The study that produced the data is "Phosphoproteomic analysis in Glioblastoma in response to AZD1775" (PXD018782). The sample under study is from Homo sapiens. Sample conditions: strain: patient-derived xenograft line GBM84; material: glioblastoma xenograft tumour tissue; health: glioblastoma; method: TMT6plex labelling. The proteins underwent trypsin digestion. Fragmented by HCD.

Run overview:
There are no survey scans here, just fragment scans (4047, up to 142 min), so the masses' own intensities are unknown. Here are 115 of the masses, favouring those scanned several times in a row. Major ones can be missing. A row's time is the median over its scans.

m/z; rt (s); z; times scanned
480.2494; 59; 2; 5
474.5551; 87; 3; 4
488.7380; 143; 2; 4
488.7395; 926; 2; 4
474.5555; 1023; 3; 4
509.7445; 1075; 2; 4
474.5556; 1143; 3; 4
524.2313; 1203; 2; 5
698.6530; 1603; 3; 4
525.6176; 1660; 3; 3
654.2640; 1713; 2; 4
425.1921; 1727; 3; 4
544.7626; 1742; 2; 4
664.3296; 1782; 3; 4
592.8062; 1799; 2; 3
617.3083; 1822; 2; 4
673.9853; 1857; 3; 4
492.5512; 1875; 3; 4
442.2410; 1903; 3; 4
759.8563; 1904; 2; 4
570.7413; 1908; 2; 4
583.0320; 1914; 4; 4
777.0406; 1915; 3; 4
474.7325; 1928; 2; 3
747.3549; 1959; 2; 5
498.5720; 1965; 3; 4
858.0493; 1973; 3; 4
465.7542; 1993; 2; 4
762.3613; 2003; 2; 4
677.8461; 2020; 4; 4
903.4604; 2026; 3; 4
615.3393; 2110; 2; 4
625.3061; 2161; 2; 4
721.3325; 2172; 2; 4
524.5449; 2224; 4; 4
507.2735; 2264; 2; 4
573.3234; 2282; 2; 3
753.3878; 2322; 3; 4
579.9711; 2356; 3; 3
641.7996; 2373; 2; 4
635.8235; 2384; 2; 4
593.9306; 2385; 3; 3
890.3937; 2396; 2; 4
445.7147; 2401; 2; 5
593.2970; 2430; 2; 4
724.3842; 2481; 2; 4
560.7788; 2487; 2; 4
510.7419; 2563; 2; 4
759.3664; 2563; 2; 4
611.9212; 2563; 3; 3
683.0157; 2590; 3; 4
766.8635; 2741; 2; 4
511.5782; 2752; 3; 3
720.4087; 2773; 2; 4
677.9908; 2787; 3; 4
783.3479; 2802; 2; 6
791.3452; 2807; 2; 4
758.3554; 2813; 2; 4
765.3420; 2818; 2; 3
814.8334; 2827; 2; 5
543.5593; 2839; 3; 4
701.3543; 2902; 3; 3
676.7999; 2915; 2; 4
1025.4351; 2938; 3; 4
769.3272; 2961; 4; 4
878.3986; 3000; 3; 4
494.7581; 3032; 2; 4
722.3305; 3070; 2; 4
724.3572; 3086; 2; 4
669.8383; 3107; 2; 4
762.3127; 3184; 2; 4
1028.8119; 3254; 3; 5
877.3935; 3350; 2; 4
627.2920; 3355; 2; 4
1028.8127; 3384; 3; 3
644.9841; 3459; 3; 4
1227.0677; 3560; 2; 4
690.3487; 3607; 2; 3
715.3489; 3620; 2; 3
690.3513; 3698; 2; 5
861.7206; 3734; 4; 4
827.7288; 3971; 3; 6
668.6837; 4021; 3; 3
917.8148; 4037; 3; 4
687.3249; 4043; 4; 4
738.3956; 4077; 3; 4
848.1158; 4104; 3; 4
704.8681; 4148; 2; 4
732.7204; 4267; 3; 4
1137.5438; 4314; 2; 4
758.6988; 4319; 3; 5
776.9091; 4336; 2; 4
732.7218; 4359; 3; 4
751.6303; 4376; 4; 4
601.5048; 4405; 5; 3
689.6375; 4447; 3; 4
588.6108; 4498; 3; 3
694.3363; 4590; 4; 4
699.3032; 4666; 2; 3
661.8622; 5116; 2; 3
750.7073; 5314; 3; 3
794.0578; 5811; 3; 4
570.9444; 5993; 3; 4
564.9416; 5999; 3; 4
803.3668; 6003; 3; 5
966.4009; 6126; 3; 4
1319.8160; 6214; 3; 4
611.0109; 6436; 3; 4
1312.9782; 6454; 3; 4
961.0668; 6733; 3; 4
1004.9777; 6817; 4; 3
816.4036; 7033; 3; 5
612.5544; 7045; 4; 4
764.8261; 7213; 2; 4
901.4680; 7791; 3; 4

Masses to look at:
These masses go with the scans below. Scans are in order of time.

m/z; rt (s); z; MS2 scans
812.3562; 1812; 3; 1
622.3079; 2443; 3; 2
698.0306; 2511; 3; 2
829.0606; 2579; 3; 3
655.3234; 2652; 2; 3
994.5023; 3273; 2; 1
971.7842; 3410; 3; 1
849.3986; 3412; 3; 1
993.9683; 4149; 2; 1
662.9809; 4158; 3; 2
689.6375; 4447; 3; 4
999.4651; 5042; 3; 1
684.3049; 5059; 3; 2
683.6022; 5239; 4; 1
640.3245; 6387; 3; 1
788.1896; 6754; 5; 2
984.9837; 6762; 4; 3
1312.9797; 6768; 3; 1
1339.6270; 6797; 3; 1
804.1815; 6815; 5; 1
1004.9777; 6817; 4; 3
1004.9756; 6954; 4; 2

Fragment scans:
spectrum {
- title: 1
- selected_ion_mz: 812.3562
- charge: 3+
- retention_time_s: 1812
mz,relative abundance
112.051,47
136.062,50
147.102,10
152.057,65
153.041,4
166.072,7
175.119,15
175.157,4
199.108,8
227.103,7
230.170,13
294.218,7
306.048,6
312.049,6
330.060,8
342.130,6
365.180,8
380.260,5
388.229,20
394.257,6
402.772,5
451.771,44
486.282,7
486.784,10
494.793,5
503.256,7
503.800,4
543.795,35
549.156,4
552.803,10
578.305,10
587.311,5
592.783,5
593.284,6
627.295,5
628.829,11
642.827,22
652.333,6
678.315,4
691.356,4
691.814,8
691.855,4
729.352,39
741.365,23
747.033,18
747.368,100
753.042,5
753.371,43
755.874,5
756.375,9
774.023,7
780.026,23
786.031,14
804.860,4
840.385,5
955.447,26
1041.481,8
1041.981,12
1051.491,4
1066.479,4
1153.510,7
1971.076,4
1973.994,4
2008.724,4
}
Hits:
1. (+229.16)-K(+229.16)AEDS(+79.97)DS(+79.97)EPEPEDNVR: 99%
Assignments: 175.119 y1 | 230.170 whole tag | 294.218 b1 2+ | 342.130 PED internal | 365.180 y6 2+ | 388.229 y3 | 394.257 b3 2+ | 451.771 b4 2+ | 486.282 b5-H3PO4 2+ | 503.256 y4 | 543.795 b6-H3PO4 2+ | 592.783 b6 2+ | 593.284 b6 2+ iso1 | 627.295 b7-H3PO4 2+ | 691.814 b8-H3PO4 2+ | 729.352 y6 | 804.860 b10-H3PO4 2+ | 840.385 y7-H2O | 955.447 y8 | 1066.479 y9-H2O | 1153.510 y10-H3PO4

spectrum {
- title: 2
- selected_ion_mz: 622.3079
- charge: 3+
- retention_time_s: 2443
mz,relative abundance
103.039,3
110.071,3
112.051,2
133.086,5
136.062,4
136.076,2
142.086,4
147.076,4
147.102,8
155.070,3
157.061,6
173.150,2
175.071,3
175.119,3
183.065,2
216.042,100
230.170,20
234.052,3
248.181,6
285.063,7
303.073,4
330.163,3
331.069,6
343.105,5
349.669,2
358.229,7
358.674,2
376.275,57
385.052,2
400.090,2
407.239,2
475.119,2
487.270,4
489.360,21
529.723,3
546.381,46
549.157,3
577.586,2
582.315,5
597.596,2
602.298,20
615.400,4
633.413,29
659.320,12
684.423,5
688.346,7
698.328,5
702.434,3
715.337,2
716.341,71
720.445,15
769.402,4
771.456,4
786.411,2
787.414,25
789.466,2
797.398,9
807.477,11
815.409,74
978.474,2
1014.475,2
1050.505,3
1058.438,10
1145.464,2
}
Hits:
1. (+229.16)-QEDGGVY(+79.97)SSSGLK(+229.16): 99%
Assignments: 136.076 imm(Y) | 147.076 SS-CO internal | 157.061 SS-H2O internal | 175.071 SS internal | 216.042 imm(Y(ph)) | 230.170 whole tag | 303.073 Y(+79.97)S-CO internal | 331.069 Y(+79.97)S internal | 343.105 VY(+79.97) internal | 358.229 b1 | 376.275 y1 | 487.270 b2 | 489.360 y2 | 546.381 y3 | 602.298 b3 | 615.400 y4-H2O | 633.413 y4 | 659.320 b4 | 688.346 a5 | 698.328 b5-H2O | 702.434 y5-H2O | 716.341 b5 | 720.445 y5 | 787.414 a6 | 789.466 y6-H2O | 797.398 b6-H2O | 807.477 y6 | 815.409 b6 | 1050.505 y7 | 1058.438 b7 | 1145.464 b8

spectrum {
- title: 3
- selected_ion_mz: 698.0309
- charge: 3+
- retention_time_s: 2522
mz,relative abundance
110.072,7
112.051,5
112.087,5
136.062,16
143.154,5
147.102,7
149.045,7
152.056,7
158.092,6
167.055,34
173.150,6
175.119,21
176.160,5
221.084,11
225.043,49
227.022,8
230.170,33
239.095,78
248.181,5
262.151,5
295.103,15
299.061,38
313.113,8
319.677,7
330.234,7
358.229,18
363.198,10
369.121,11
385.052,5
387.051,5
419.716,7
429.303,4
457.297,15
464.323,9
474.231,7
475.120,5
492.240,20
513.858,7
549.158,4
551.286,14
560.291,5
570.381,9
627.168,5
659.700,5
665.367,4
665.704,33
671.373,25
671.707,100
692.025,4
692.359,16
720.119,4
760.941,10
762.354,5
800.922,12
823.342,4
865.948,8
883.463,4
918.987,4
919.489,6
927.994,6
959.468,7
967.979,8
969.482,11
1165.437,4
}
Hits:
1. (+229.16)-QVIK(+229.16)VY(+79.97)SEDETSR: 99%
Assignments: 112.087 imm(R-NH3) | 158.092 y1-NH3 | 175.119 y1 | 230.170 whole tag | 262.151 y2 | 330.234 a1 | 358.229 b1 | 363.198 y3 | 429.303 a2 | 457.297 b2 | 464.323 b4 2+ | 474.231 y4-H2O | 492.240 y4 | 513.858 b5 2+ | 570.381 b3 | 665.367 prec-H3PO4 3+ | 692.025 prec-H2O 3+ | 692.359 prec-NH3 3+ | 800.922 b9 2+ | 823.342 y7 | 1165.437 y9

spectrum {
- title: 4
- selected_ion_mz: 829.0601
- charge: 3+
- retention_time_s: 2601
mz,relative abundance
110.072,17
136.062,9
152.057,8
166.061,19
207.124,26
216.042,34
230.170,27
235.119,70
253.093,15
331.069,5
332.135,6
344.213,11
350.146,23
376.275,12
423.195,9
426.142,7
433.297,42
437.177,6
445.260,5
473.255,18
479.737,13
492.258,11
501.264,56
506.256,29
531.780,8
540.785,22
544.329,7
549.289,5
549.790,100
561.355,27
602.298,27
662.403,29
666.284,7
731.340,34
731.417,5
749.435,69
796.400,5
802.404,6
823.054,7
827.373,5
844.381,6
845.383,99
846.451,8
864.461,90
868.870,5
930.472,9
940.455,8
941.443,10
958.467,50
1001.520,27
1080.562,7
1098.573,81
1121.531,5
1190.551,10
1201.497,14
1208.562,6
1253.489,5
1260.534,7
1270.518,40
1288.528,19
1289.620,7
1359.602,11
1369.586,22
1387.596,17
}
Hits:
1. (+229.16)-NEEENIY(+79.97)SVPHDSTQGK(+229.16): 60%
2. (+229.16)-NEEENIYS(+79.97)VPHDSTQGK(+229.16): 35%
Assignments under the best match: 110.072 imm(H) | 207.124 PH-CO internal | 216.042 imm(Y(ph)) | 230.170 whole tag | 235.119 PH internal | 253.093 HD internal | 331.069 Y(+79.97)S internal | 344.213 b1 | 350.146 PHD internal | 376.275 y1 | 433.297 y2 | 437.177 PHDS internal | 445.260 a2 | 473.255 b2 | 492.258 y7-H2O 2+ | 501.264 y7 2+ | 540.785 y8-H2O 2+ | 544.329 y3-NH3 | 549.790 y8 2+ | 561.355 y3 | 602.298 b3 | 662.403 y4 | 666.284 PHDSTQ internal | 731.340 b4 | 749.435 y5 | 796.400 prec-H3PO4 3+ | 823.054 prec-H2O 3+ | 827.373 b5-H2O | 845.383 b5 | 846.451 y6-H2O | 864.461 y6 | 868.870 b12 2+ | 930.472 a6 | 940.455 b6-H2O | 941.443 b6-NH3 | 958.467 b6 | 1001.520 y7 | 1080.562 y8-H2O | 1098.573 y8 | 1201.497 b7 | 1260.534 a8 | 1270.518 b8-H2O | 1288.528 b8 | 1359.602 a9 | 1369.586 b9-H2O | 1387.596 b9

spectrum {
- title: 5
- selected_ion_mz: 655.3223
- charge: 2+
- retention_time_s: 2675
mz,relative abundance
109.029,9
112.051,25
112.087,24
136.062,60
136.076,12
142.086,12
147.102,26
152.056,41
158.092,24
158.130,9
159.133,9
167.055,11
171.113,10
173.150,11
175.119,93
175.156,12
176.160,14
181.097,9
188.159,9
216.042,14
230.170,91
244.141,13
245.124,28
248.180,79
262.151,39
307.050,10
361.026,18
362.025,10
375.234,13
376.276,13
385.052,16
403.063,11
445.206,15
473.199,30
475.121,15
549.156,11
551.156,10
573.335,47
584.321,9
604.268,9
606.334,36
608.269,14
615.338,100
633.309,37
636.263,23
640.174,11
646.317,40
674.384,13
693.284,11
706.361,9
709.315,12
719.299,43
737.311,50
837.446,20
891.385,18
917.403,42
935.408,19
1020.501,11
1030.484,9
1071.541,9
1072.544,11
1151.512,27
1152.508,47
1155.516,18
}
Hits:
1. (+229.16)-Y(+79.97)YTPTISR: 99%
Assignments: 112.087 imm(R-NH3) | 136.076 imm(Y) | 158.092 y1-NH3 | 175.119 y1 | 216.042 imm(Y(ph)) | 230.170 whole tag | 244.141 y2-H2O | 245.124 y2-NH3 | 262.151 y2 | 375.234 y3 | 445.206 a1 | 473.199 b1 | 573.335 y5 | 606.334 prec-H3PO4 2+ | 608.269 a2 | 636.263 b2 | 646.317 prec-H2O 2+ | 674.384 y6 | 709.315 a3 | 719.299 b3-H2O | 737.311 b3 | 837.446 y7 | 917.403 b5-H2O | 935.408 b5 | 1030.484 b6-H2O

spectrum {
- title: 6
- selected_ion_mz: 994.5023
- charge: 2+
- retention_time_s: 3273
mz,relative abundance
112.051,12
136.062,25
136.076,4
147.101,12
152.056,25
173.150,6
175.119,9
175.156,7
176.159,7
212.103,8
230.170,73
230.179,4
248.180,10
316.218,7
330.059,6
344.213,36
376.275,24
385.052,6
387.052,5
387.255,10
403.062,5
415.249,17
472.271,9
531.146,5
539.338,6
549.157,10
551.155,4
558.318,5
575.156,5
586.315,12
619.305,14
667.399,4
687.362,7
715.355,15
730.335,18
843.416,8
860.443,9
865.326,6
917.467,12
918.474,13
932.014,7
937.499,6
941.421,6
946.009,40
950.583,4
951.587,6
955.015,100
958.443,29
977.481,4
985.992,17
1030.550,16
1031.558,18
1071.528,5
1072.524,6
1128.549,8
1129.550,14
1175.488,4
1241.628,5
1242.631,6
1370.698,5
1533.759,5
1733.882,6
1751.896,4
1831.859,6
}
Hits:
1. (+229.16)-NAGNEQDLGIQY(+79.97)K(+229.16): 99%
Assignments: 136.076 imm(Y) | 230.170 whole tag | 316.218 a1 | 344.213 b1 | 376.275 y1 | 387.255 a2 | 415.249 b2 | 472.271 b3 | 558.318 a4 | 586.315 b4 | 619.305 y2 | 687.362 a5 | 715.355 b5 | 730.335 y3-NH3 | 843.416 b6 | 860.443 y4 | 917.467 y5 | 918.474 y5 iso1 | 941.421 b7-NH3 | 958.443 b7 | 985.992 prec-NH3 2+ | 1030.550 y6 | 1031.558 y6 iso1 | 1071.528 b8 | 1072.524 b8 iso1 | 1128.549 b9 | 1241.628 b10 | 1242.631 b10 iso1

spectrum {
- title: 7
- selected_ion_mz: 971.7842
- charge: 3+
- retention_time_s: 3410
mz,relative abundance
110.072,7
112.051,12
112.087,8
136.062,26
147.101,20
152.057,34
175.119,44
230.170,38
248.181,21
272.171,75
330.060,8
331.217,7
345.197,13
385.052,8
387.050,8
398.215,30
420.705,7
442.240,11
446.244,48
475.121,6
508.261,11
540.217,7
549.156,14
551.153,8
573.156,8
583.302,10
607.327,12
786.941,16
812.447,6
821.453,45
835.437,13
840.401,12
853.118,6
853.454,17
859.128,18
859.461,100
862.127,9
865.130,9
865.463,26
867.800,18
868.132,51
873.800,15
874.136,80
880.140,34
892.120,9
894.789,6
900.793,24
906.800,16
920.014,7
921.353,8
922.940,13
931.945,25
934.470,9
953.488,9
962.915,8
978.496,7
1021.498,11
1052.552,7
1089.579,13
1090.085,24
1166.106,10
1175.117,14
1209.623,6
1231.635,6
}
Hits:
1. (+229.16)-TDHGAEIVYK(+229.16)S(+79.97)PVVS(+79.97)GDTS(+79.97)PR: 95%
Assignments: 110.072 imm(H) | 112.087 imm(R-NH3) | 175.119 y1 | 230.170 whole tag | 272.171 y2 | 331.217 b1 | 420.705 b6 2+ | 442.240 y4-H3PO4 | 446.244 b2 | 540.217 y4 | 583.302 b3 | 786.941 b10 2+ | 821.453 b11-H3PO4 2+ | 840.401 b6 | 953.488 b7 | 1052.552 b8

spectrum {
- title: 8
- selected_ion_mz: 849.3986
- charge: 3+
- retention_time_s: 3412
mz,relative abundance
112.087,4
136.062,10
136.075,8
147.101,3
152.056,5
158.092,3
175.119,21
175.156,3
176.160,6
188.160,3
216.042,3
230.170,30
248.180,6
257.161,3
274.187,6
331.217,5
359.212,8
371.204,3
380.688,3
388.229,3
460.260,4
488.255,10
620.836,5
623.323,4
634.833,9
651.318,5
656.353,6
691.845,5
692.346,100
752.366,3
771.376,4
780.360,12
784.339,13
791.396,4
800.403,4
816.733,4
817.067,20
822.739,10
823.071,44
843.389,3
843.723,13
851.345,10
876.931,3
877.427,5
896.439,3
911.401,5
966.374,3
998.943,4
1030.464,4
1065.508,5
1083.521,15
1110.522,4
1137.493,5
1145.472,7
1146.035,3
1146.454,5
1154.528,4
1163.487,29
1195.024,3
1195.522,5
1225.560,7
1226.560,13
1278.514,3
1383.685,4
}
Hits:
1. (+229.16)-EEYEMK(+229.16)DPTNGY(+79.97)YNVR: 55%
2. (+229.16)-EEYEMK(+229.16)DPTNGYY(+79.97)NVR: 45%
Assignments under the best match: 112.087 imm(R-NH3) | 136.075 imm(Y) | 158.092 y1-NH3 | 175.119 y1 | 216.042 imm(Y(ph)) | 230.170 whole tag | 257.161 y2-NH3 | 274.187 y2 | 331.217 a1 | 359.212 b1 | 371.204 y3-NH3 | 388.229 y3 | 460.260 a2 | 488.255 b2 | 623.323 a3 | 634.833 b6 2+ | 651.318 b3 | 692.346 b7 2+ | 752.366 a4 | 780.360 b4 | 791.396 b9 2+ | 816.733 prec-H3PO4 3+ | 843.389 prec-H2O 3+ | 843.723 prec-NH3 3+ | 851.345 y6 | 876.931 b11 2+ | 877.427 b11 2+ iso1 | 911.401 b5 | 1145.472 y9-H2O | 1146.454 y9-NH3 | 1163.487 y9 | 1278.514 y10 | 1383.685 b7

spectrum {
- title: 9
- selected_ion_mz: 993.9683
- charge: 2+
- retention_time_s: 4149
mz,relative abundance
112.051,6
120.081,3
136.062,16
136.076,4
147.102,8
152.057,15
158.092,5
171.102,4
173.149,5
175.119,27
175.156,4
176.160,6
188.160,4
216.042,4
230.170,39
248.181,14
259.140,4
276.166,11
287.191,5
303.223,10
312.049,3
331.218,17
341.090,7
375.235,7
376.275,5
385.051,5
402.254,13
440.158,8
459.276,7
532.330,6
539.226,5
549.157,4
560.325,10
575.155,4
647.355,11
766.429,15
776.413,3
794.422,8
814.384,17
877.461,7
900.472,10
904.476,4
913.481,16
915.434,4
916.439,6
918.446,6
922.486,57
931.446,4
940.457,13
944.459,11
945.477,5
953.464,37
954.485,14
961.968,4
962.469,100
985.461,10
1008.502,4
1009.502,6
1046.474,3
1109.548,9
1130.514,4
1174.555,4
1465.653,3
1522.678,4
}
Hits:
1. (+229.16)-TAGTSFM(+15.99)MTPY(+79.97)VVTR: 95%
Assignments: 120.081 imm(F) | 136.076 imm(Y) | 158.092 y1-NH3 | 175.119 y1 | 216.042 imm(Y(ph)) | 230.170 whole tag | 259.140 y2-NH3 | 276.166 y2 | 303.223 a1 | 331.218 b1 | 375.235 y3 | 402.254 b2 | 440.158 PY(+79.97)V internal | 459.276 b3 | 532.330 a4 | 539.226 PY(+79.97)VV internal | 560.325 b4 | 647.355 b5 | 766.429 a6 | 776.413 b6-H2O | 794.422 b6 | 814.384 y6 | 877.461 b7-CH4SO | 915.434 y7 | 961.968 prec-CH4SO 2+ | 985.461 prec-NH3 2+ | 1008.502 b8-CH4SO | 1046.474 y8 | 1109.548 b9-CH4SO

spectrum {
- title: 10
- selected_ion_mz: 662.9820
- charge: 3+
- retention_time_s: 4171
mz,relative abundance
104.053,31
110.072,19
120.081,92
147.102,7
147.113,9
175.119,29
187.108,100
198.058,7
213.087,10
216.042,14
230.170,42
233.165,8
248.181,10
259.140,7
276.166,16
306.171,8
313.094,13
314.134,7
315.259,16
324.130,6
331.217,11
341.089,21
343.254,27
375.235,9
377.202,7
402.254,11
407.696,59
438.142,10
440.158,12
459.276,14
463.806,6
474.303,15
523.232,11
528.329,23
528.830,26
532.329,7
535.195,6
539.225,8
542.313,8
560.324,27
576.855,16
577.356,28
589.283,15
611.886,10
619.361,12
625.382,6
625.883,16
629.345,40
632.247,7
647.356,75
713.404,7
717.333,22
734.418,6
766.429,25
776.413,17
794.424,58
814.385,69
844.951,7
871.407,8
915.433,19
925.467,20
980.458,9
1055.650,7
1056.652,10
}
The same neutral mass as scan 9, at another charge and at about the same time. A modification may sit on another residue here, which would move the fragments between the two sites. Recurring here: that scan's b4, b5, b6, y1, y2, y3, y6 and y7.
Hits:
1. (+229.16)-TAGTSFMM(+15.99)TPY(+79.97)VVTR: 95%
Assignments: 104.053 imm(M) | 120.081 imm(F) | 175.119 y1 | 216.042 imm(Y(ph)) | 230.170 whole tag | 259.140 y2-NH3 | 276.166 y2 | 313.094 PY(+79.97)-CO internal | 331.217 b1 | 341.089 PY(+79.97) internal | 375.235 y3 | 402.254 b2 | 407.696 y6 2+ | 440.158 PY(+79.97)V internal | 459.276 b3 | 474.303 y4 | 532.329 a4 | 539.225 PY(+79.97)VV internal | 542.313 b4-H2O | 560.324 b4 | 619.361 a5 | 629.345 b5-H2O | 647.356 b5 | 717.333 y5 | 766.429 a6 | 776.413 b6-H2O | 794.424 b6 | 814.385 y6 | 915.433 y7 | 925.467 b7

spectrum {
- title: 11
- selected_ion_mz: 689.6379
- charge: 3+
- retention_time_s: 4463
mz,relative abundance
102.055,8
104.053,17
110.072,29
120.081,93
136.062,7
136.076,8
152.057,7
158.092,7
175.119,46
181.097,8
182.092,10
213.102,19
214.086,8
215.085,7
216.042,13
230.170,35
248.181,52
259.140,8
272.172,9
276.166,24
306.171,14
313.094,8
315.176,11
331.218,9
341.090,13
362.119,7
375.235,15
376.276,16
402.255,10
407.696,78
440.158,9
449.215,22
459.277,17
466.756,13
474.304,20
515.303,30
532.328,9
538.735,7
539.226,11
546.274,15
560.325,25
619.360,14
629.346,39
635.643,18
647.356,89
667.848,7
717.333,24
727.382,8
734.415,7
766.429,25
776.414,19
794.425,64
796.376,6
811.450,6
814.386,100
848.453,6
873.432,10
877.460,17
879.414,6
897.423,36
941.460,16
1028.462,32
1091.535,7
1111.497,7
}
Against scan 10, this peptide measures about 79.97 Da heavier. Shared peaks include that scan's b6, y1, y2, y3, y4, y5, y6 and y6 2+.
Hits:
1. (+229.16)-TAGTSFM(+15.99)MT(+79.97)PY(+79.97)VVTR: 99%
Assignments: 104.053 imm(M) | 120.081 imm(F) | 136.076 imm(Y) | 158.092 y1-NH3 | 175.119 y1 | 216.042 imm(Y(ph)) | 230.170 whole tag | 259.140 y2-NH3 | 276.166 y2 | 313.094 PY(+79.97)-CO internal | 331.218 b1 | 341.090 PY(+79.97) internal | 375.235 y3 | 402.255 b2 | 407.696 y6 2+ | 440.158 PY(+79.97)V internal | 449.215 y7-H3PO4 2+ | 459.277 b3 | 474.304 y4 | 532.328 a4 | 539.226 PY(+79.97)VV internal | 560.325 b4 | 619.360 a5 | 629.346 b5-H2O | 647.356 b5 | 717.333 y5 | 766.429 a6 | 776.414 b6-H2O | 794.425 b6 | 796.376 y6-H2O | 814.386 y6 | 877.460 b7-CH4SO | 897.423 y7-H3PO4 | 941.460 b7 | 1028.462 y8-H3PO4

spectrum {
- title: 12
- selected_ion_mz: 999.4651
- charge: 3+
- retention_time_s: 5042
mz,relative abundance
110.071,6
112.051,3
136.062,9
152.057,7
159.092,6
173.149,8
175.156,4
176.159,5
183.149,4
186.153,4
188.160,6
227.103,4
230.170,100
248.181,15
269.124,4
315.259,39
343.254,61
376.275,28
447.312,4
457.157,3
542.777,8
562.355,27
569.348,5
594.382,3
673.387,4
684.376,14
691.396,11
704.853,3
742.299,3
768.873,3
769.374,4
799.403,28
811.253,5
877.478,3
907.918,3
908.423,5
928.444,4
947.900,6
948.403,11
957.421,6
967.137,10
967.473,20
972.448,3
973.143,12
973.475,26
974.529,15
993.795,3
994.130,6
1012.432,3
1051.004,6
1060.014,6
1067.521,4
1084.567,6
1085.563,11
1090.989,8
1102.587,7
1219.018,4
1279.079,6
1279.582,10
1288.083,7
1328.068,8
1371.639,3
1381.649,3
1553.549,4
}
Hits:
1. (+229.16)-LPEDDERPPEEY(+79.97)DQPWEWK(+229.16): 99%
Assignments: 159.092 imm(W) | 227.103 PE internal | 230.170 whole tag | 315.259 a1 | 343.254 b1 | 376.275 y1 | 457.157 PEDD internal | 542.777 b7 2+ | 562.355 y2 | 569.348 b3 | 673.387 y3-H2O | 684.376 b4 | 691.396 y3 | 742.299 PEDDER internal | 768.873 b11 2+ | 769.374 b11 2+ iso1 | 799.403 b5 | 811.253 PPEEY(+79.97)D internal | 877.478 y4 | 928.444 b6 | 947.900 b13 2+ | 948.403 y12-NH3 2+ | 974.529 y5 | 993.795 prec-NH3 3+ | 994.130 prec-NH3 3+ iso1 | 1067.521 b7-NH3 | 1085.563 y6-NH3 | 1090.989 y14-NH3 2+ | 1102.587 y6

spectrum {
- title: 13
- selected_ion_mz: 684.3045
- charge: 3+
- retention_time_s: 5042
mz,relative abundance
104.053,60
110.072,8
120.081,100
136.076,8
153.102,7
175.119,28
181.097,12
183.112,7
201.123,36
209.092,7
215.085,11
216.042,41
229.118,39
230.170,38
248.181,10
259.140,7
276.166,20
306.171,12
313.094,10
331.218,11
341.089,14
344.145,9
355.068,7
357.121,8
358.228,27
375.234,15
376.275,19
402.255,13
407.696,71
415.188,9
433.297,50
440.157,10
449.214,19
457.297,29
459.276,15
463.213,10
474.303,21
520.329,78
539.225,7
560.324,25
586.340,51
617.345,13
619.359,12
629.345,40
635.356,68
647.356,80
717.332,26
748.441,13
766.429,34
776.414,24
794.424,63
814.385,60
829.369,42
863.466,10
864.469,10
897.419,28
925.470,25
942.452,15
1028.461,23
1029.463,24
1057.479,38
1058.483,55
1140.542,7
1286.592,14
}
Compared with scan 11, the neutral mass is about 16.00 Da lighter. Shared peaks include that scan's b6, y1, y2, y3, y4, y5, y6 and y6 2+. Moved by the same mass: scan 11's b7 to 925.470.
Hits:
1. (+229.16)-TAGTSFMMT(+79.97)PY(+79.97)VVTR: 99%
Assignments: 104.053 imm(M) | 120.081 imm(F) | 136.076 imm(Y) | 175.119 y1 | 183.112 VT-H2O internal | 201.123 VT internal | 216.042 imm(Y(ph)) | 230.170 whole tag | 259.140 y2-NH3 | 276.166 y2 | 313.094 PY(+79.97)-CO internal | 331.218 b1 | 341.089 PY(+79.97) internal | 375.234 y3 | 402.255 b2 | 407.696 y6 2+ | 440.157 PY(+79.97)V internal | 449.214 y7-H3PO4 2+ | 459.276 b3 | 474.303 y4 | 539.225 PY(+79.97)VV internal | 560.324 b4 | 619.359 a5 | 629.345 b5-H2O | 647.356 b5 | 717.332 y5 | 766.429 a6 | 776.414 b6-H2O | 794.424 b6 | 814.385 y6 | 897.419 y7-H3PO4 | 925.470 b7 | 1028.461 y8-H3PO4 | 1029.463 y8-H3PO4 iso1

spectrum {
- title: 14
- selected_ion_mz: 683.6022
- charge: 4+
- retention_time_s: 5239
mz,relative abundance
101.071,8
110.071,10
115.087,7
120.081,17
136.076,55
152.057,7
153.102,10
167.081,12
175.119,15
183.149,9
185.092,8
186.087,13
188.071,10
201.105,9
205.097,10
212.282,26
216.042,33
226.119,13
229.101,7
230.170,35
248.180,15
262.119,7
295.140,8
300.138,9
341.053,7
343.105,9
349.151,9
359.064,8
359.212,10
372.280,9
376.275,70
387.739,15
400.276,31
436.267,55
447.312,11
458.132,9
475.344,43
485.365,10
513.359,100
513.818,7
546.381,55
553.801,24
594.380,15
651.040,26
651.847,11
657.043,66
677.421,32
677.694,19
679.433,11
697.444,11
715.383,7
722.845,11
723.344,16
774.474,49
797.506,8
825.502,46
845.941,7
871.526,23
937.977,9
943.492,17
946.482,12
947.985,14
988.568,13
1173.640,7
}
Hits:
1. (+229.16)-GLLPSQYGQEVY(+79.97)DTPPMAVK(+229.16): 85%
2. (+229.16)-GLLPSQYGQEVYDT(+79.97)PPMAVK(+229.16): 10%
Assignments under the best match: 101.071 imm(Q) | 136.076 imm(Y) | 167.081 PS-H2O internal | 185.092 PS internal | 186.087 GQ internal | 201.105 PM-CO internal | 216.042 imm(Y(ph)) | 229.101 PM internal | 230.170 whole tag | 300.138 PMA internal | 343.105 VY(+79.97) internal | 349.151 QYG internal | 359.064 Y(+79.97)D internal | 372.280 a2 | 376.275 y1 | 387.739 y5 2+ | 400.276 b2 | 436.267 y6 2+ | 458.132 VY(+79.97)D internal | 475.344 y2 | 485.365 a3 | 513.359 b3 | 546.381 y3 | 677.421 y4 | 679.433 b5-H2O | 697.444 b5 | 774.474 y5 | 797.506 a6 | 825.502 b6 | 871.526 y6 | 988.568 b7 | 1173.640 b9

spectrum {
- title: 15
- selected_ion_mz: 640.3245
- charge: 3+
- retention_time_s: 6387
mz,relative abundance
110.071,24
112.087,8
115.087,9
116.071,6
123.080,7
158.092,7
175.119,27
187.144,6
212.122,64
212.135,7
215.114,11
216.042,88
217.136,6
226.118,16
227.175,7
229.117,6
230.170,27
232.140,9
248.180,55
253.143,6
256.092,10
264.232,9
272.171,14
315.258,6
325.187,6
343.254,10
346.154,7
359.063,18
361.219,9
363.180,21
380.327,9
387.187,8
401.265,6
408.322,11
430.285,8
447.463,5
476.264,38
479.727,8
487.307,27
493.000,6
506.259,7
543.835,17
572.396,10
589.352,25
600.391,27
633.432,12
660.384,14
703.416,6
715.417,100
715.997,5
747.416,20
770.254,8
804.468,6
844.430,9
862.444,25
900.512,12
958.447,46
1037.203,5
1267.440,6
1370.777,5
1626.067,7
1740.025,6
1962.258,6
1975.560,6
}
Hits:
1. (+229.16)-ISGLDY(+79.97)VDSALLMGR: 99%
Assignments: 112.087 imm(R-NH3) | 158.092 y1-NH3 | 175.119 y1 | 215.114 y2-NH3 | 216.042 imm(Y(ph)) | 227.175 LL internal | 229.117 LD internal | 230.170 whole tag | 232.140 y2 | 315.258 a1 | 343.254 b1 | 346.154 y3-NH3 | 359.063 DY(+79.97) internal | 363.180 y3 | 387.187 DSAL internal | 430.285 b2 | 476.264 y4 | 487.307 b3 | 572.396 a4 | 589.352 y5 | 600.391 b4 | 660.384 y6 | 715.417 b5 | 747.416 y7 | 844.430 y8-H2O | 862.444 y8 | 958.447 b6

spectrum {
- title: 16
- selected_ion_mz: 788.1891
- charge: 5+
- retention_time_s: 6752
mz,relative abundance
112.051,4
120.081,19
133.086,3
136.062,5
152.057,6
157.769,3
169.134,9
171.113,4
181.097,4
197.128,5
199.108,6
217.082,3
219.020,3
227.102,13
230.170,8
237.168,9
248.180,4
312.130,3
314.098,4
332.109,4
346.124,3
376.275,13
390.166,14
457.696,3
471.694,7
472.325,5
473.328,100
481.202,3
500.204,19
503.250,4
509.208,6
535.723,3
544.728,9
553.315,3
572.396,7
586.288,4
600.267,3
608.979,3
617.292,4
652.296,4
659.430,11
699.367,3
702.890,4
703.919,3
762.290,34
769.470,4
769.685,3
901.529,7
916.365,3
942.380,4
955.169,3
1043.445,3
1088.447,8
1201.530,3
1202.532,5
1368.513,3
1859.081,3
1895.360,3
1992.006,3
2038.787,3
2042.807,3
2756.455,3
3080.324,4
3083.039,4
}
Hits:
1. (+229.16)-Y(+79.97)SSDPTGALTEDSIDDTFLPVPEYINQSVPK(+229.16): 90%
Assignments: 120.081 imm(F) | 169.134 PV-CO internal | 171.113 PT-CO internal | 181.097 PT-H2O internal | 197.128 PV internal | 199.108 PT internal | 217.082 DT internal | 227.102 PE internal | 230.170 whole tag | 237.168 y2 2+ | 314.098 EDS-H2O internal | 332.109 EDS internal | 346.124 TED internal | 376.275 y1 | 390.166 PEY internal | 473.328 y2 | 503.250 PEYI internal | 572.396 y3 | 586.288 PVPEY internal | 617.292 PEYIN internal | 659.430 y4 | 699.367 PVPEYI internal | 762.290 b4 | 769.470 y5-H2O | 901.529 y6 | 942.380 b6-H2O | 1088.447 b8 | 1201.530 b9 | 1202.532 b9 iso1

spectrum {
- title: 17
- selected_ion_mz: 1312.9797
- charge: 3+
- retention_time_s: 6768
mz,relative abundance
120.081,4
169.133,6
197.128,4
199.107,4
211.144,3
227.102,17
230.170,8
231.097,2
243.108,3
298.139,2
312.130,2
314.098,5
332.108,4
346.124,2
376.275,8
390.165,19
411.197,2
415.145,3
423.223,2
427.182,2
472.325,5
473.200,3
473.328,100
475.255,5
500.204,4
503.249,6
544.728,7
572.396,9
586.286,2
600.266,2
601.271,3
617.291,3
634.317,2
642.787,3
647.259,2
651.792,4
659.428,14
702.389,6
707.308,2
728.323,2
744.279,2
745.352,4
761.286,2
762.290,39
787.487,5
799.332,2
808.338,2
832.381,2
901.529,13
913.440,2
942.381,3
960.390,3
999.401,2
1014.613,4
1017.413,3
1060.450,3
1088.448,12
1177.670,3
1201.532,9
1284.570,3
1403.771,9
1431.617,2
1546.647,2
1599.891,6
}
Same neutral mass as scan 16, in a different charge state and at about the same time. The peaks in common include that scan's b4, b8, b9, y1, y2, y3, y4 and y6.
Hits:
1. (+229.16)-Y(+79.97)SSDPTGALTEDSIDDTFLPVPEYINQSVPK(+229.16): 99%
Assignments: 120.081 imm(F) | 169.133 PV-CO internal | 197.128 PV internal | 199.107 PT internal | 211.144 LP internal | 227.102 PE internal | 230.170 whole tag | 231.097 TE internal | 243.108 NQ internal | 314.098 EDS-H2O internal | 332.108 EDS internal | 346.124 TED internal | 376.275 y1 | 390.165 PEY internal | 423.223 PVPE internal | 473.200 b1 | 473.328 y2 | 503.249 PEYI internal | 572.396 y3 | 586.286 PVPEY internal | 617.291 PEYIN internal | 647.259 b3 | 659.428 y4 | 702.389 y10 2+ | 744.279 b4-H2O | 745.352 PEYINQ internal | 762.290 b4 | 787.487 y5 | 901.529 y6 | 942.381 b6-H2O | 960.390 b6 | 999.401 b7-H2O | 1014.613 y7 | 1017.413 b7 | 1060.450 a8 | 1088.448 b8 | 1177.670 y8 | 1201.532 b9 | 1284.570 b10-H2O | 1403.771 y10 | 1431.617 b11 | 1546.647 b12 | 1599.891 y12

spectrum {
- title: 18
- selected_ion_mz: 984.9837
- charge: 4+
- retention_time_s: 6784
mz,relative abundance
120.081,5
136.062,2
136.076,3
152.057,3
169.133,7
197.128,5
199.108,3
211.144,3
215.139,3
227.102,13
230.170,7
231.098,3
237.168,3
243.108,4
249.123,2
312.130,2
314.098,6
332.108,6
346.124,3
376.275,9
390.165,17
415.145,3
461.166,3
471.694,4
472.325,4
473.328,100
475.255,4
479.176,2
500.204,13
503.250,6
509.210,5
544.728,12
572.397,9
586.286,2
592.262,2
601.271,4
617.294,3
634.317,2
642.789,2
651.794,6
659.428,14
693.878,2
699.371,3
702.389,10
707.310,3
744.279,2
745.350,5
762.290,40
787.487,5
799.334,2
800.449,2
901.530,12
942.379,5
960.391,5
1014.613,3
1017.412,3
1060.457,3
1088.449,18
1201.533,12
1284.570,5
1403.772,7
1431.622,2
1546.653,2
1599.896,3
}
The same neutral mass as scan 16, in a different charge state. Shared peaks include scan 16's b8, b9, y1, y2, y2 2+, y3, y4 and y6.
Hits:
1. (+229.16)-Y(+79.97)SSDPTGALTEDSIDDTFLPVPEYINQSVPK(+229.16): 99%
Assignments: 120.081 imm(F) | 136.076 imm(Y) | 169.133 PV-CO internal | 197.128 PV internal | 199.108 PT internal | 211.144 LP internal | 215.139 LT internal | 227.102 PE internal | 230.170 whole tag | 231.098 TE internal | 237.168 y2 2+ | 243.108 NQ internal | 249.123 TF internal | 314.098 EDS-H2O internal | 332.108 EDS internal | 346.124 TED internal | 376.275 y1 | 390.165 PEY internal | 473.328 y2 | 479.176 DDTF internal | 503.250 PEYI internal | 572.397 y3 | 586.286 PVPEY internal | 617.294 PEYIN internal | 659.428 y4 | 693.878 y10-NH3 2+ | 699.371 PVPEYI internal | 702.389 y10 2+ | 744.279 b4-H2O | 745.350 PEYINQ internal | 762.290 b4 | 787.487 y5 | 800.449 y12 2+ | 901.530 y6 | 942.379 b6-H2O | 960.391 b6 | 1014.613 y7 | 1017.412 b7 | 1060.457 a8 | 1088.449 b8 | 1201.533 b9 | 1284.570 b10-H2O | 1403.772 y10 | 1431.622 b11 | 1546.653 b12 | 1599.896 y12

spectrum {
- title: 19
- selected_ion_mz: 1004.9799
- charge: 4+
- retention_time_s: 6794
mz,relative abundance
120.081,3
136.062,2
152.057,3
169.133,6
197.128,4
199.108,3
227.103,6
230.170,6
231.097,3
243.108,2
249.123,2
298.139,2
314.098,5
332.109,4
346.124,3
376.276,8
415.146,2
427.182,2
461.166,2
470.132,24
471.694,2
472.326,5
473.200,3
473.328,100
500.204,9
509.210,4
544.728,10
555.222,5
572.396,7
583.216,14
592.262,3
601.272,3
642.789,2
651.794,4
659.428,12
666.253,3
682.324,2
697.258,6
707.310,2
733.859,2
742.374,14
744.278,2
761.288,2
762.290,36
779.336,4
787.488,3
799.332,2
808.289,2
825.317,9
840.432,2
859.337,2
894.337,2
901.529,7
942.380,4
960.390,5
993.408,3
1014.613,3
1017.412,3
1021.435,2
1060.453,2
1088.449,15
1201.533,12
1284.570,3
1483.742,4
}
Compared with scan 17, the neutral mass is about 79.97 Da heavier. Recurring here: that scan's b9, y1, y2, y3, y4, y5, y6 and y7. Shifted by that mass, divided by the ion's charge: that scan's y10 to 1483.742, y10 2+ to 742.374.
Hits:
1. (+229.16)-Y(+79.97)SSDPTGALTEDSIDDTFLPVPEY(+79.97)INQSVPK(+229.16): 99%
Assignments: 120.081 imm(F) | 169.133 PV-CO internal | 197.128 PV internal | 199.108 PT internal | 227.103 PE internal | 230.170 whole tag | 231.097 TE internal | 243.108 NQ internal | 249.123 TF internal | 314.098 EDS-H2O internal | 332.109 EDS internal | 346.124 TED internal | 376.276 y1 | 470.132 PEY(+79.97) internal | 473.200 b1 | 473.328 y2 | 572.396 y3 | 583.216 PEY(+79.97)I internal | 659.428 y4 | 666.253 PVPEY(+79.97) internal | 697.258 PEY(+79.97)IN internal | 733.859 y10-NH3 2+ | 742.374 y10 2+ | 744.278 b4-H2O | 762.290 b4 | 779.336 PVPEY(+79.97)I internal | 787.488 y5 | 825.317 PEY(+79.97)INQ internal | 840.432 y12 2+ | 859.337 b5 | 901.529 y6 | 942.380 b6-H2O | 960.390 b6 | 1014.613 y7 | 1017.412 b7 | 1060.453 a8 | 1088.449 b8 | 1201.533 b9 | 1284.570 b10-H2O | 1483.742 y10

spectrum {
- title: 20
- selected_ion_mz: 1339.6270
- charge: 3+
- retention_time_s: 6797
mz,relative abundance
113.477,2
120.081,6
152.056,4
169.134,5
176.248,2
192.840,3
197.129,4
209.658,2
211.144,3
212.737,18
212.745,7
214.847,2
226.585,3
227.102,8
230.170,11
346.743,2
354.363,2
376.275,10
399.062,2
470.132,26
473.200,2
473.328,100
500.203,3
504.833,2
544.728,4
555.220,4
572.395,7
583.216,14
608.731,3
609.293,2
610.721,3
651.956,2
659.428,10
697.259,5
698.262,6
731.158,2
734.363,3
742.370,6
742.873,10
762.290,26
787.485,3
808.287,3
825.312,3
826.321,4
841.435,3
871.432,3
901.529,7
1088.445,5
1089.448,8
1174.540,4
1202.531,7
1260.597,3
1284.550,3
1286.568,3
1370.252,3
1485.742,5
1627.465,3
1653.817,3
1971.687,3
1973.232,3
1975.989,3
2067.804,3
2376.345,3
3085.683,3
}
Same neutral mass as scan 19, at another charge and at about the same time. Recurring here: that scan's b8, y1, y2, y3, y4, y5, y6 and y10 2+.
Hits:
1. (+229.16)-Y(+79.97)SSDPTGALTEDSIDDTFLPVPEY(+79.97)INQSVPK(+229.16): 85%
Assignments: 120.081 imm(F) | 169.134 PV-CO internal | 197.129 PV internal | 211.144 LP internal | 227.102 PE internal | 230.170 whole tag | 376.275 y1 | 470.132 PEY(+79.97) internal | 473.200 b1 | 473.328 y2 | 572.395 y3 | 583.216 PEY(+79.97)I internal | 659.428 y4 | 697.259 PEY(+79.97)IN internal | 742.370 y10 2+ | 742.873 y10 2+ iso1 | 762.290 b4 | 787.485 y5 | 825.312 PEY(+79.97)INQ internal | 901.529 y6 | 1088.445 b8

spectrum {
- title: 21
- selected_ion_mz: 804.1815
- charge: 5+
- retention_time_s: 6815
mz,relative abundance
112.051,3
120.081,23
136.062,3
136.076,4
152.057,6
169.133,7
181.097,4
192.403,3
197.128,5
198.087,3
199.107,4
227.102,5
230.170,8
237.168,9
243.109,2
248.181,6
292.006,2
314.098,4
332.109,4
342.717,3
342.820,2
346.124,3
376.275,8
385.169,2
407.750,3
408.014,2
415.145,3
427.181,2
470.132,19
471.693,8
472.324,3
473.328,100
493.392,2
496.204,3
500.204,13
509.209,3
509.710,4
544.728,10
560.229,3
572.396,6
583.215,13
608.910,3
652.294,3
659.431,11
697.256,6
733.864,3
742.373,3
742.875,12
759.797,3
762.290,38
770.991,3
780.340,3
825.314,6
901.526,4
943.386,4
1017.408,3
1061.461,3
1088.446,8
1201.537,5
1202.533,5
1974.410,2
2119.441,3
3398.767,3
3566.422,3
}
The same neutral mass as scan 20, in a different charge state and at about the same time. The peaks in common include that scan's b4, b8, y1, y2, y3, y4, y6 and y10 2+.
Hits:
1. (+229.16)-Y(+79.97)SSDPTGALTEDSIDDTFLPVPEY(+79.97)INQSVPK(+229.16): 90%
Assignments: 120.081 imm(F) | 136.076 imm(Y) | 169.133 PV-CO internal | 181.097 PT-H2O internal | 197.128 PV internal | 199.107 PT internal | 227.102 PE internal | 230.170 whole tag | 237.168 y2 2+ | 243.109 NQ internal | 314.098 EDS-H2O internal | 332.109 EDS internal | 346.124 TED internal | 376.275 y1 | 470.132 PEY(+79.97) internal | 473.328 y2 | 560.229 b2 | 572.396 y3 | 583.215 PEY(+79.97)I internal | 659.431 y4 | 697.256 PEY(+79.97)IN internal | 733.864 y10-NH3 2+ | 742.373 y10 2+ | 762.290 b4 | 825.314 PEY(+79.97)INQ internal | 901.526 y6 | 1017.408 b7 | 1088.446 b8 | 1201.537 b9 | 1202.533 b9 iso1

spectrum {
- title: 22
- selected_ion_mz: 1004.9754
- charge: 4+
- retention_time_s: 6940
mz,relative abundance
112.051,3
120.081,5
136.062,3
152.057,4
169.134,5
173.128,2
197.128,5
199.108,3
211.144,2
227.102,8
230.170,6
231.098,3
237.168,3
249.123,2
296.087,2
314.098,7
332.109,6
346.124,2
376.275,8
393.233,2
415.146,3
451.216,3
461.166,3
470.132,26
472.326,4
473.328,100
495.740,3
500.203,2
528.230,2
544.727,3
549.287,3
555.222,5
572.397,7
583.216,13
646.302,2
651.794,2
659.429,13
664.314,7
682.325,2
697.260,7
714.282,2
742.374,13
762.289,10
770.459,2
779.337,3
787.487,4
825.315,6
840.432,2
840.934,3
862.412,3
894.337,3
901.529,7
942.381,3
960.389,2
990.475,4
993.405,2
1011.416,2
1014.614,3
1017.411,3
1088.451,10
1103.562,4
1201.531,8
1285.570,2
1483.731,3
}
Hits:
1. (+229.16)-YSS(+79.97)DPTGALTEDSIDDTFLPVPEY(+79.97)INQSVPK(+229.16): 50%
2. (+229.16)-YS(+79.97)SDPTGALTEDSIDDTFLPVPEY(+79.97)INQSVPK(+229.16): 45%
Assignments under the best match: 120.081 imm(F) | 169.134 PV-CO internal | 197.128 PV internal | 199.108 PT internal | 211.144 LP internal | 227.102 PE internal | 230.170 whole tag | 231.098 TE internal | 237.168 y2 2+ | 249.123 TF internal | 314.098 EDS-H2O internal | 332.109 EDS internal | 346.124 TED internal | 376.275 y1 | 393.233 b1 | 470.132 PEY(+79.97) internal | 473.328 y2 | 549.287 b3-H3PO4 | 572.397 y3 | 583.216 PEY(+79.97)I internal | 659.429 y4 | 664.314 b4-H3PO4 | 697.260 PEY(+79.97)IN internal | 742.374 y10 2+ | 762.289 b4 | 770.459 y5-NH3 | 779.337 PVPEY(+79.97)I internal | 787.487 y5 | 825.315 PEY(+79.97)INQ internal | 840.432 y12 2+ | 840.934 y12 2+ iso1 | 862.412 b6-H3PO4 | 901.529 y6 | 942.381 b6-H2O | 960.389 b6 | 990.475 b8-H3PO4 | 1014.614 y7 | 1017.411 b7 | 1088.451 b8 | 1103.562 b9-H3PO4 | 1201.531 b9 | 1483.731 y10

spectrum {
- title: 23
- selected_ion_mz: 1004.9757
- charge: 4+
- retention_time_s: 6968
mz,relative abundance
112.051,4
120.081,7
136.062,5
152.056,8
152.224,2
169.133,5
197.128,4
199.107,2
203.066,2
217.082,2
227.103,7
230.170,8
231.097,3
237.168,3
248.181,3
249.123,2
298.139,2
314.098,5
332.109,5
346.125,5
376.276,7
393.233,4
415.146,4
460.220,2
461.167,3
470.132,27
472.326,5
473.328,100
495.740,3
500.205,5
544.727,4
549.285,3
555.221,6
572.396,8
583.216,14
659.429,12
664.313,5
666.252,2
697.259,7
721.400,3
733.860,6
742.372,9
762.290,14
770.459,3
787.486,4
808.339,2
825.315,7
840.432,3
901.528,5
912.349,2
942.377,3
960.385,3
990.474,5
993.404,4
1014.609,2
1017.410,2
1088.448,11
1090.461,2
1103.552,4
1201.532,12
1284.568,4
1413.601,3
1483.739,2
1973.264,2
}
The same neutral mass as scan 21, in a different charge state, but 3 min later. A modification may sit on another residue here, which would move the fragments between the two sites. Shared peaks include scan 21's b9, y1, y2, y2 2+, y3, y4, y6 and y10 2+.
Hits:
1. (+229.16)-YS(+79.97)SDPTGALTEDSIDDTFLPVPEY(+79.97)INQSVPK(+229.16): 50%
2. (+229.16)-YSS(+79.97)DPTGALTEDSIDDTFLPVPEY(+79.97)INQSVPK(+229.16): 45%
Assignments under the best match: 120.081 imm(F) | 169.133 PV-CO internal | 197.128 PV internal | 199.107 PT internal | 203.066 SD internal | 217.082 DT internal | 227.103 PE internal | 230.170 whole tag | 231.097 TE internal | 237.168 y2 2+ | 249.123 TF internal | 314.098 EDS-H2O internal | 332.109 EDS internal | 346.125 TED internal | 376.276 y1 | 393.233 b1 | 470.132 PEY(+79.97) internal | 473.328 y2 | 549.285 b3-H3PO4 | 572.396 y3 | 583.216 PEY(+79.97)I internal | 659.429 y4 | 664.313 b4-H3PO4 | 666.252 PVPEY(+79.97) internal | 697.259 PEY(+79.97)IN internal | 733.860 y10-NH3 2+ | 742.372 y10 2+ | 762.290 b4 | 770.459 y5-NH3 | 787.486 y5 | 825.315 PEY(+79.97)INQ internal | 840.432 y12 2+ | 901.528 y6 | 942.377 b6-H2O | 960.385 b6 | 990.474 b8-H3PO4 | 1014.609 y7 | 1017.410 b7 | 1088.448 b8 | 1103.552 b9-H3PO4 | 1201.532 b9 | 1284.568 b10-H2O | 1413.601 b11-H2O | 1483.739 y10

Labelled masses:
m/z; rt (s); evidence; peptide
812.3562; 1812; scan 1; (+229.16)-K(+229.16)AEDS(+79.97)DS(+79.97)EPEPEDNVR
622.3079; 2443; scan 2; (+229.16)-QEDGGVY(+79.97)SSSGLK(+229.16)
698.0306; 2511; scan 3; (+229.16)-QVIK(+229.16)VY(+79.97)SEDETSR
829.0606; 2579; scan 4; (+229.16)-NEEENIY(+79.97)SVPHDSTQGK(+229.16) (site uncertain)
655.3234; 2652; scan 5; (+229.16)-Y(+79.97)YTPTISR
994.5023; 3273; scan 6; (+229.16)-NAGNEQDLGIQY(+79.97)K(+229.16)
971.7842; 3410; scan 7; (+229.16)-TDHGAEIVYK(+229.16)S(+79.97)PVVS(+79.97)GDTS(+79.97)PR
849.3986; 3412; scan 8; (+229.16)-EEYEMK(+229.16)DPTNGY(+79.97)YNVR (site uncertain)
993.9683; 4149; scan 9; (+229.16)-TAGTSFM(+15.99)MTPY(+79.97)VVTR
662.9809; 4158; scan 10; (+229.16)-TAGTSFMM(+15.99)TPY(+79.97)VVTR
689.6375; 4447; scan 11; (+229.16)-TAGTSFM(+15.99)MT(+79.97)PY(+79.97)VVTR
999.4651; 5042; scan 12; (+229.16)-LPEDDERPPEEY(+79.97)DQPWEWK(+229.16)
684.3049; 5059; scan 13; (+229.16)-TAGTSFMMT(+79.97)PY(+79.97)VVTR
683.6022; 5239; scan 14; (+229.16)-GLLPSQYGQEVY(+79.97)DTPPMAVK(+229.16) (site uncertain)
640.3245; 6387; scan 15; (+229.16)-ISGLDY(+79.97)VDSALLMGR
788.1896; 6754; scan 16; (+229.16)-Y(+79.97)SSDPTGALTEDSIDDTFLPVPEYINQSVPK(+229.16)
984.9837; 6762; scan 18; (+229.16)-Y(+79.97)SSDPTGALTEDSIDDTFLPVPEYINQSVPK(+229.16)
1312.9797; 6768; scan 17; (+229.16)-Y(+79.97)SSDPTGALTEDSIDDTFLPVPEYINQSVPK(+229.16)
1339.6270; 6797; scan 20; (+229.16)-Y(+79.97)SSDPTGALTEDSIDDTFLPVPEY(+79.97)INQSVPK(+229.16)
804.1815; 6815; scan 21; (+229.16)-Y(+79.97)SSDPTGALTEDSIDDTFLPVPEY(+79.97)INQSVPK(+229.16)
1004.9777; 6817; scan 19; (+229.16)-Y(+79.97)SSDPTGALTEDSIDDTFLPVPEY(+79.97)INQSVPK(+229.16)
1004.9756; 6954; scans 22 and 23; (+229.16)-YS(+79.97)SDPTGALTEDSIDDTFLPVPEY(+79.97)INQSVPK(+229.16) (site uncertain)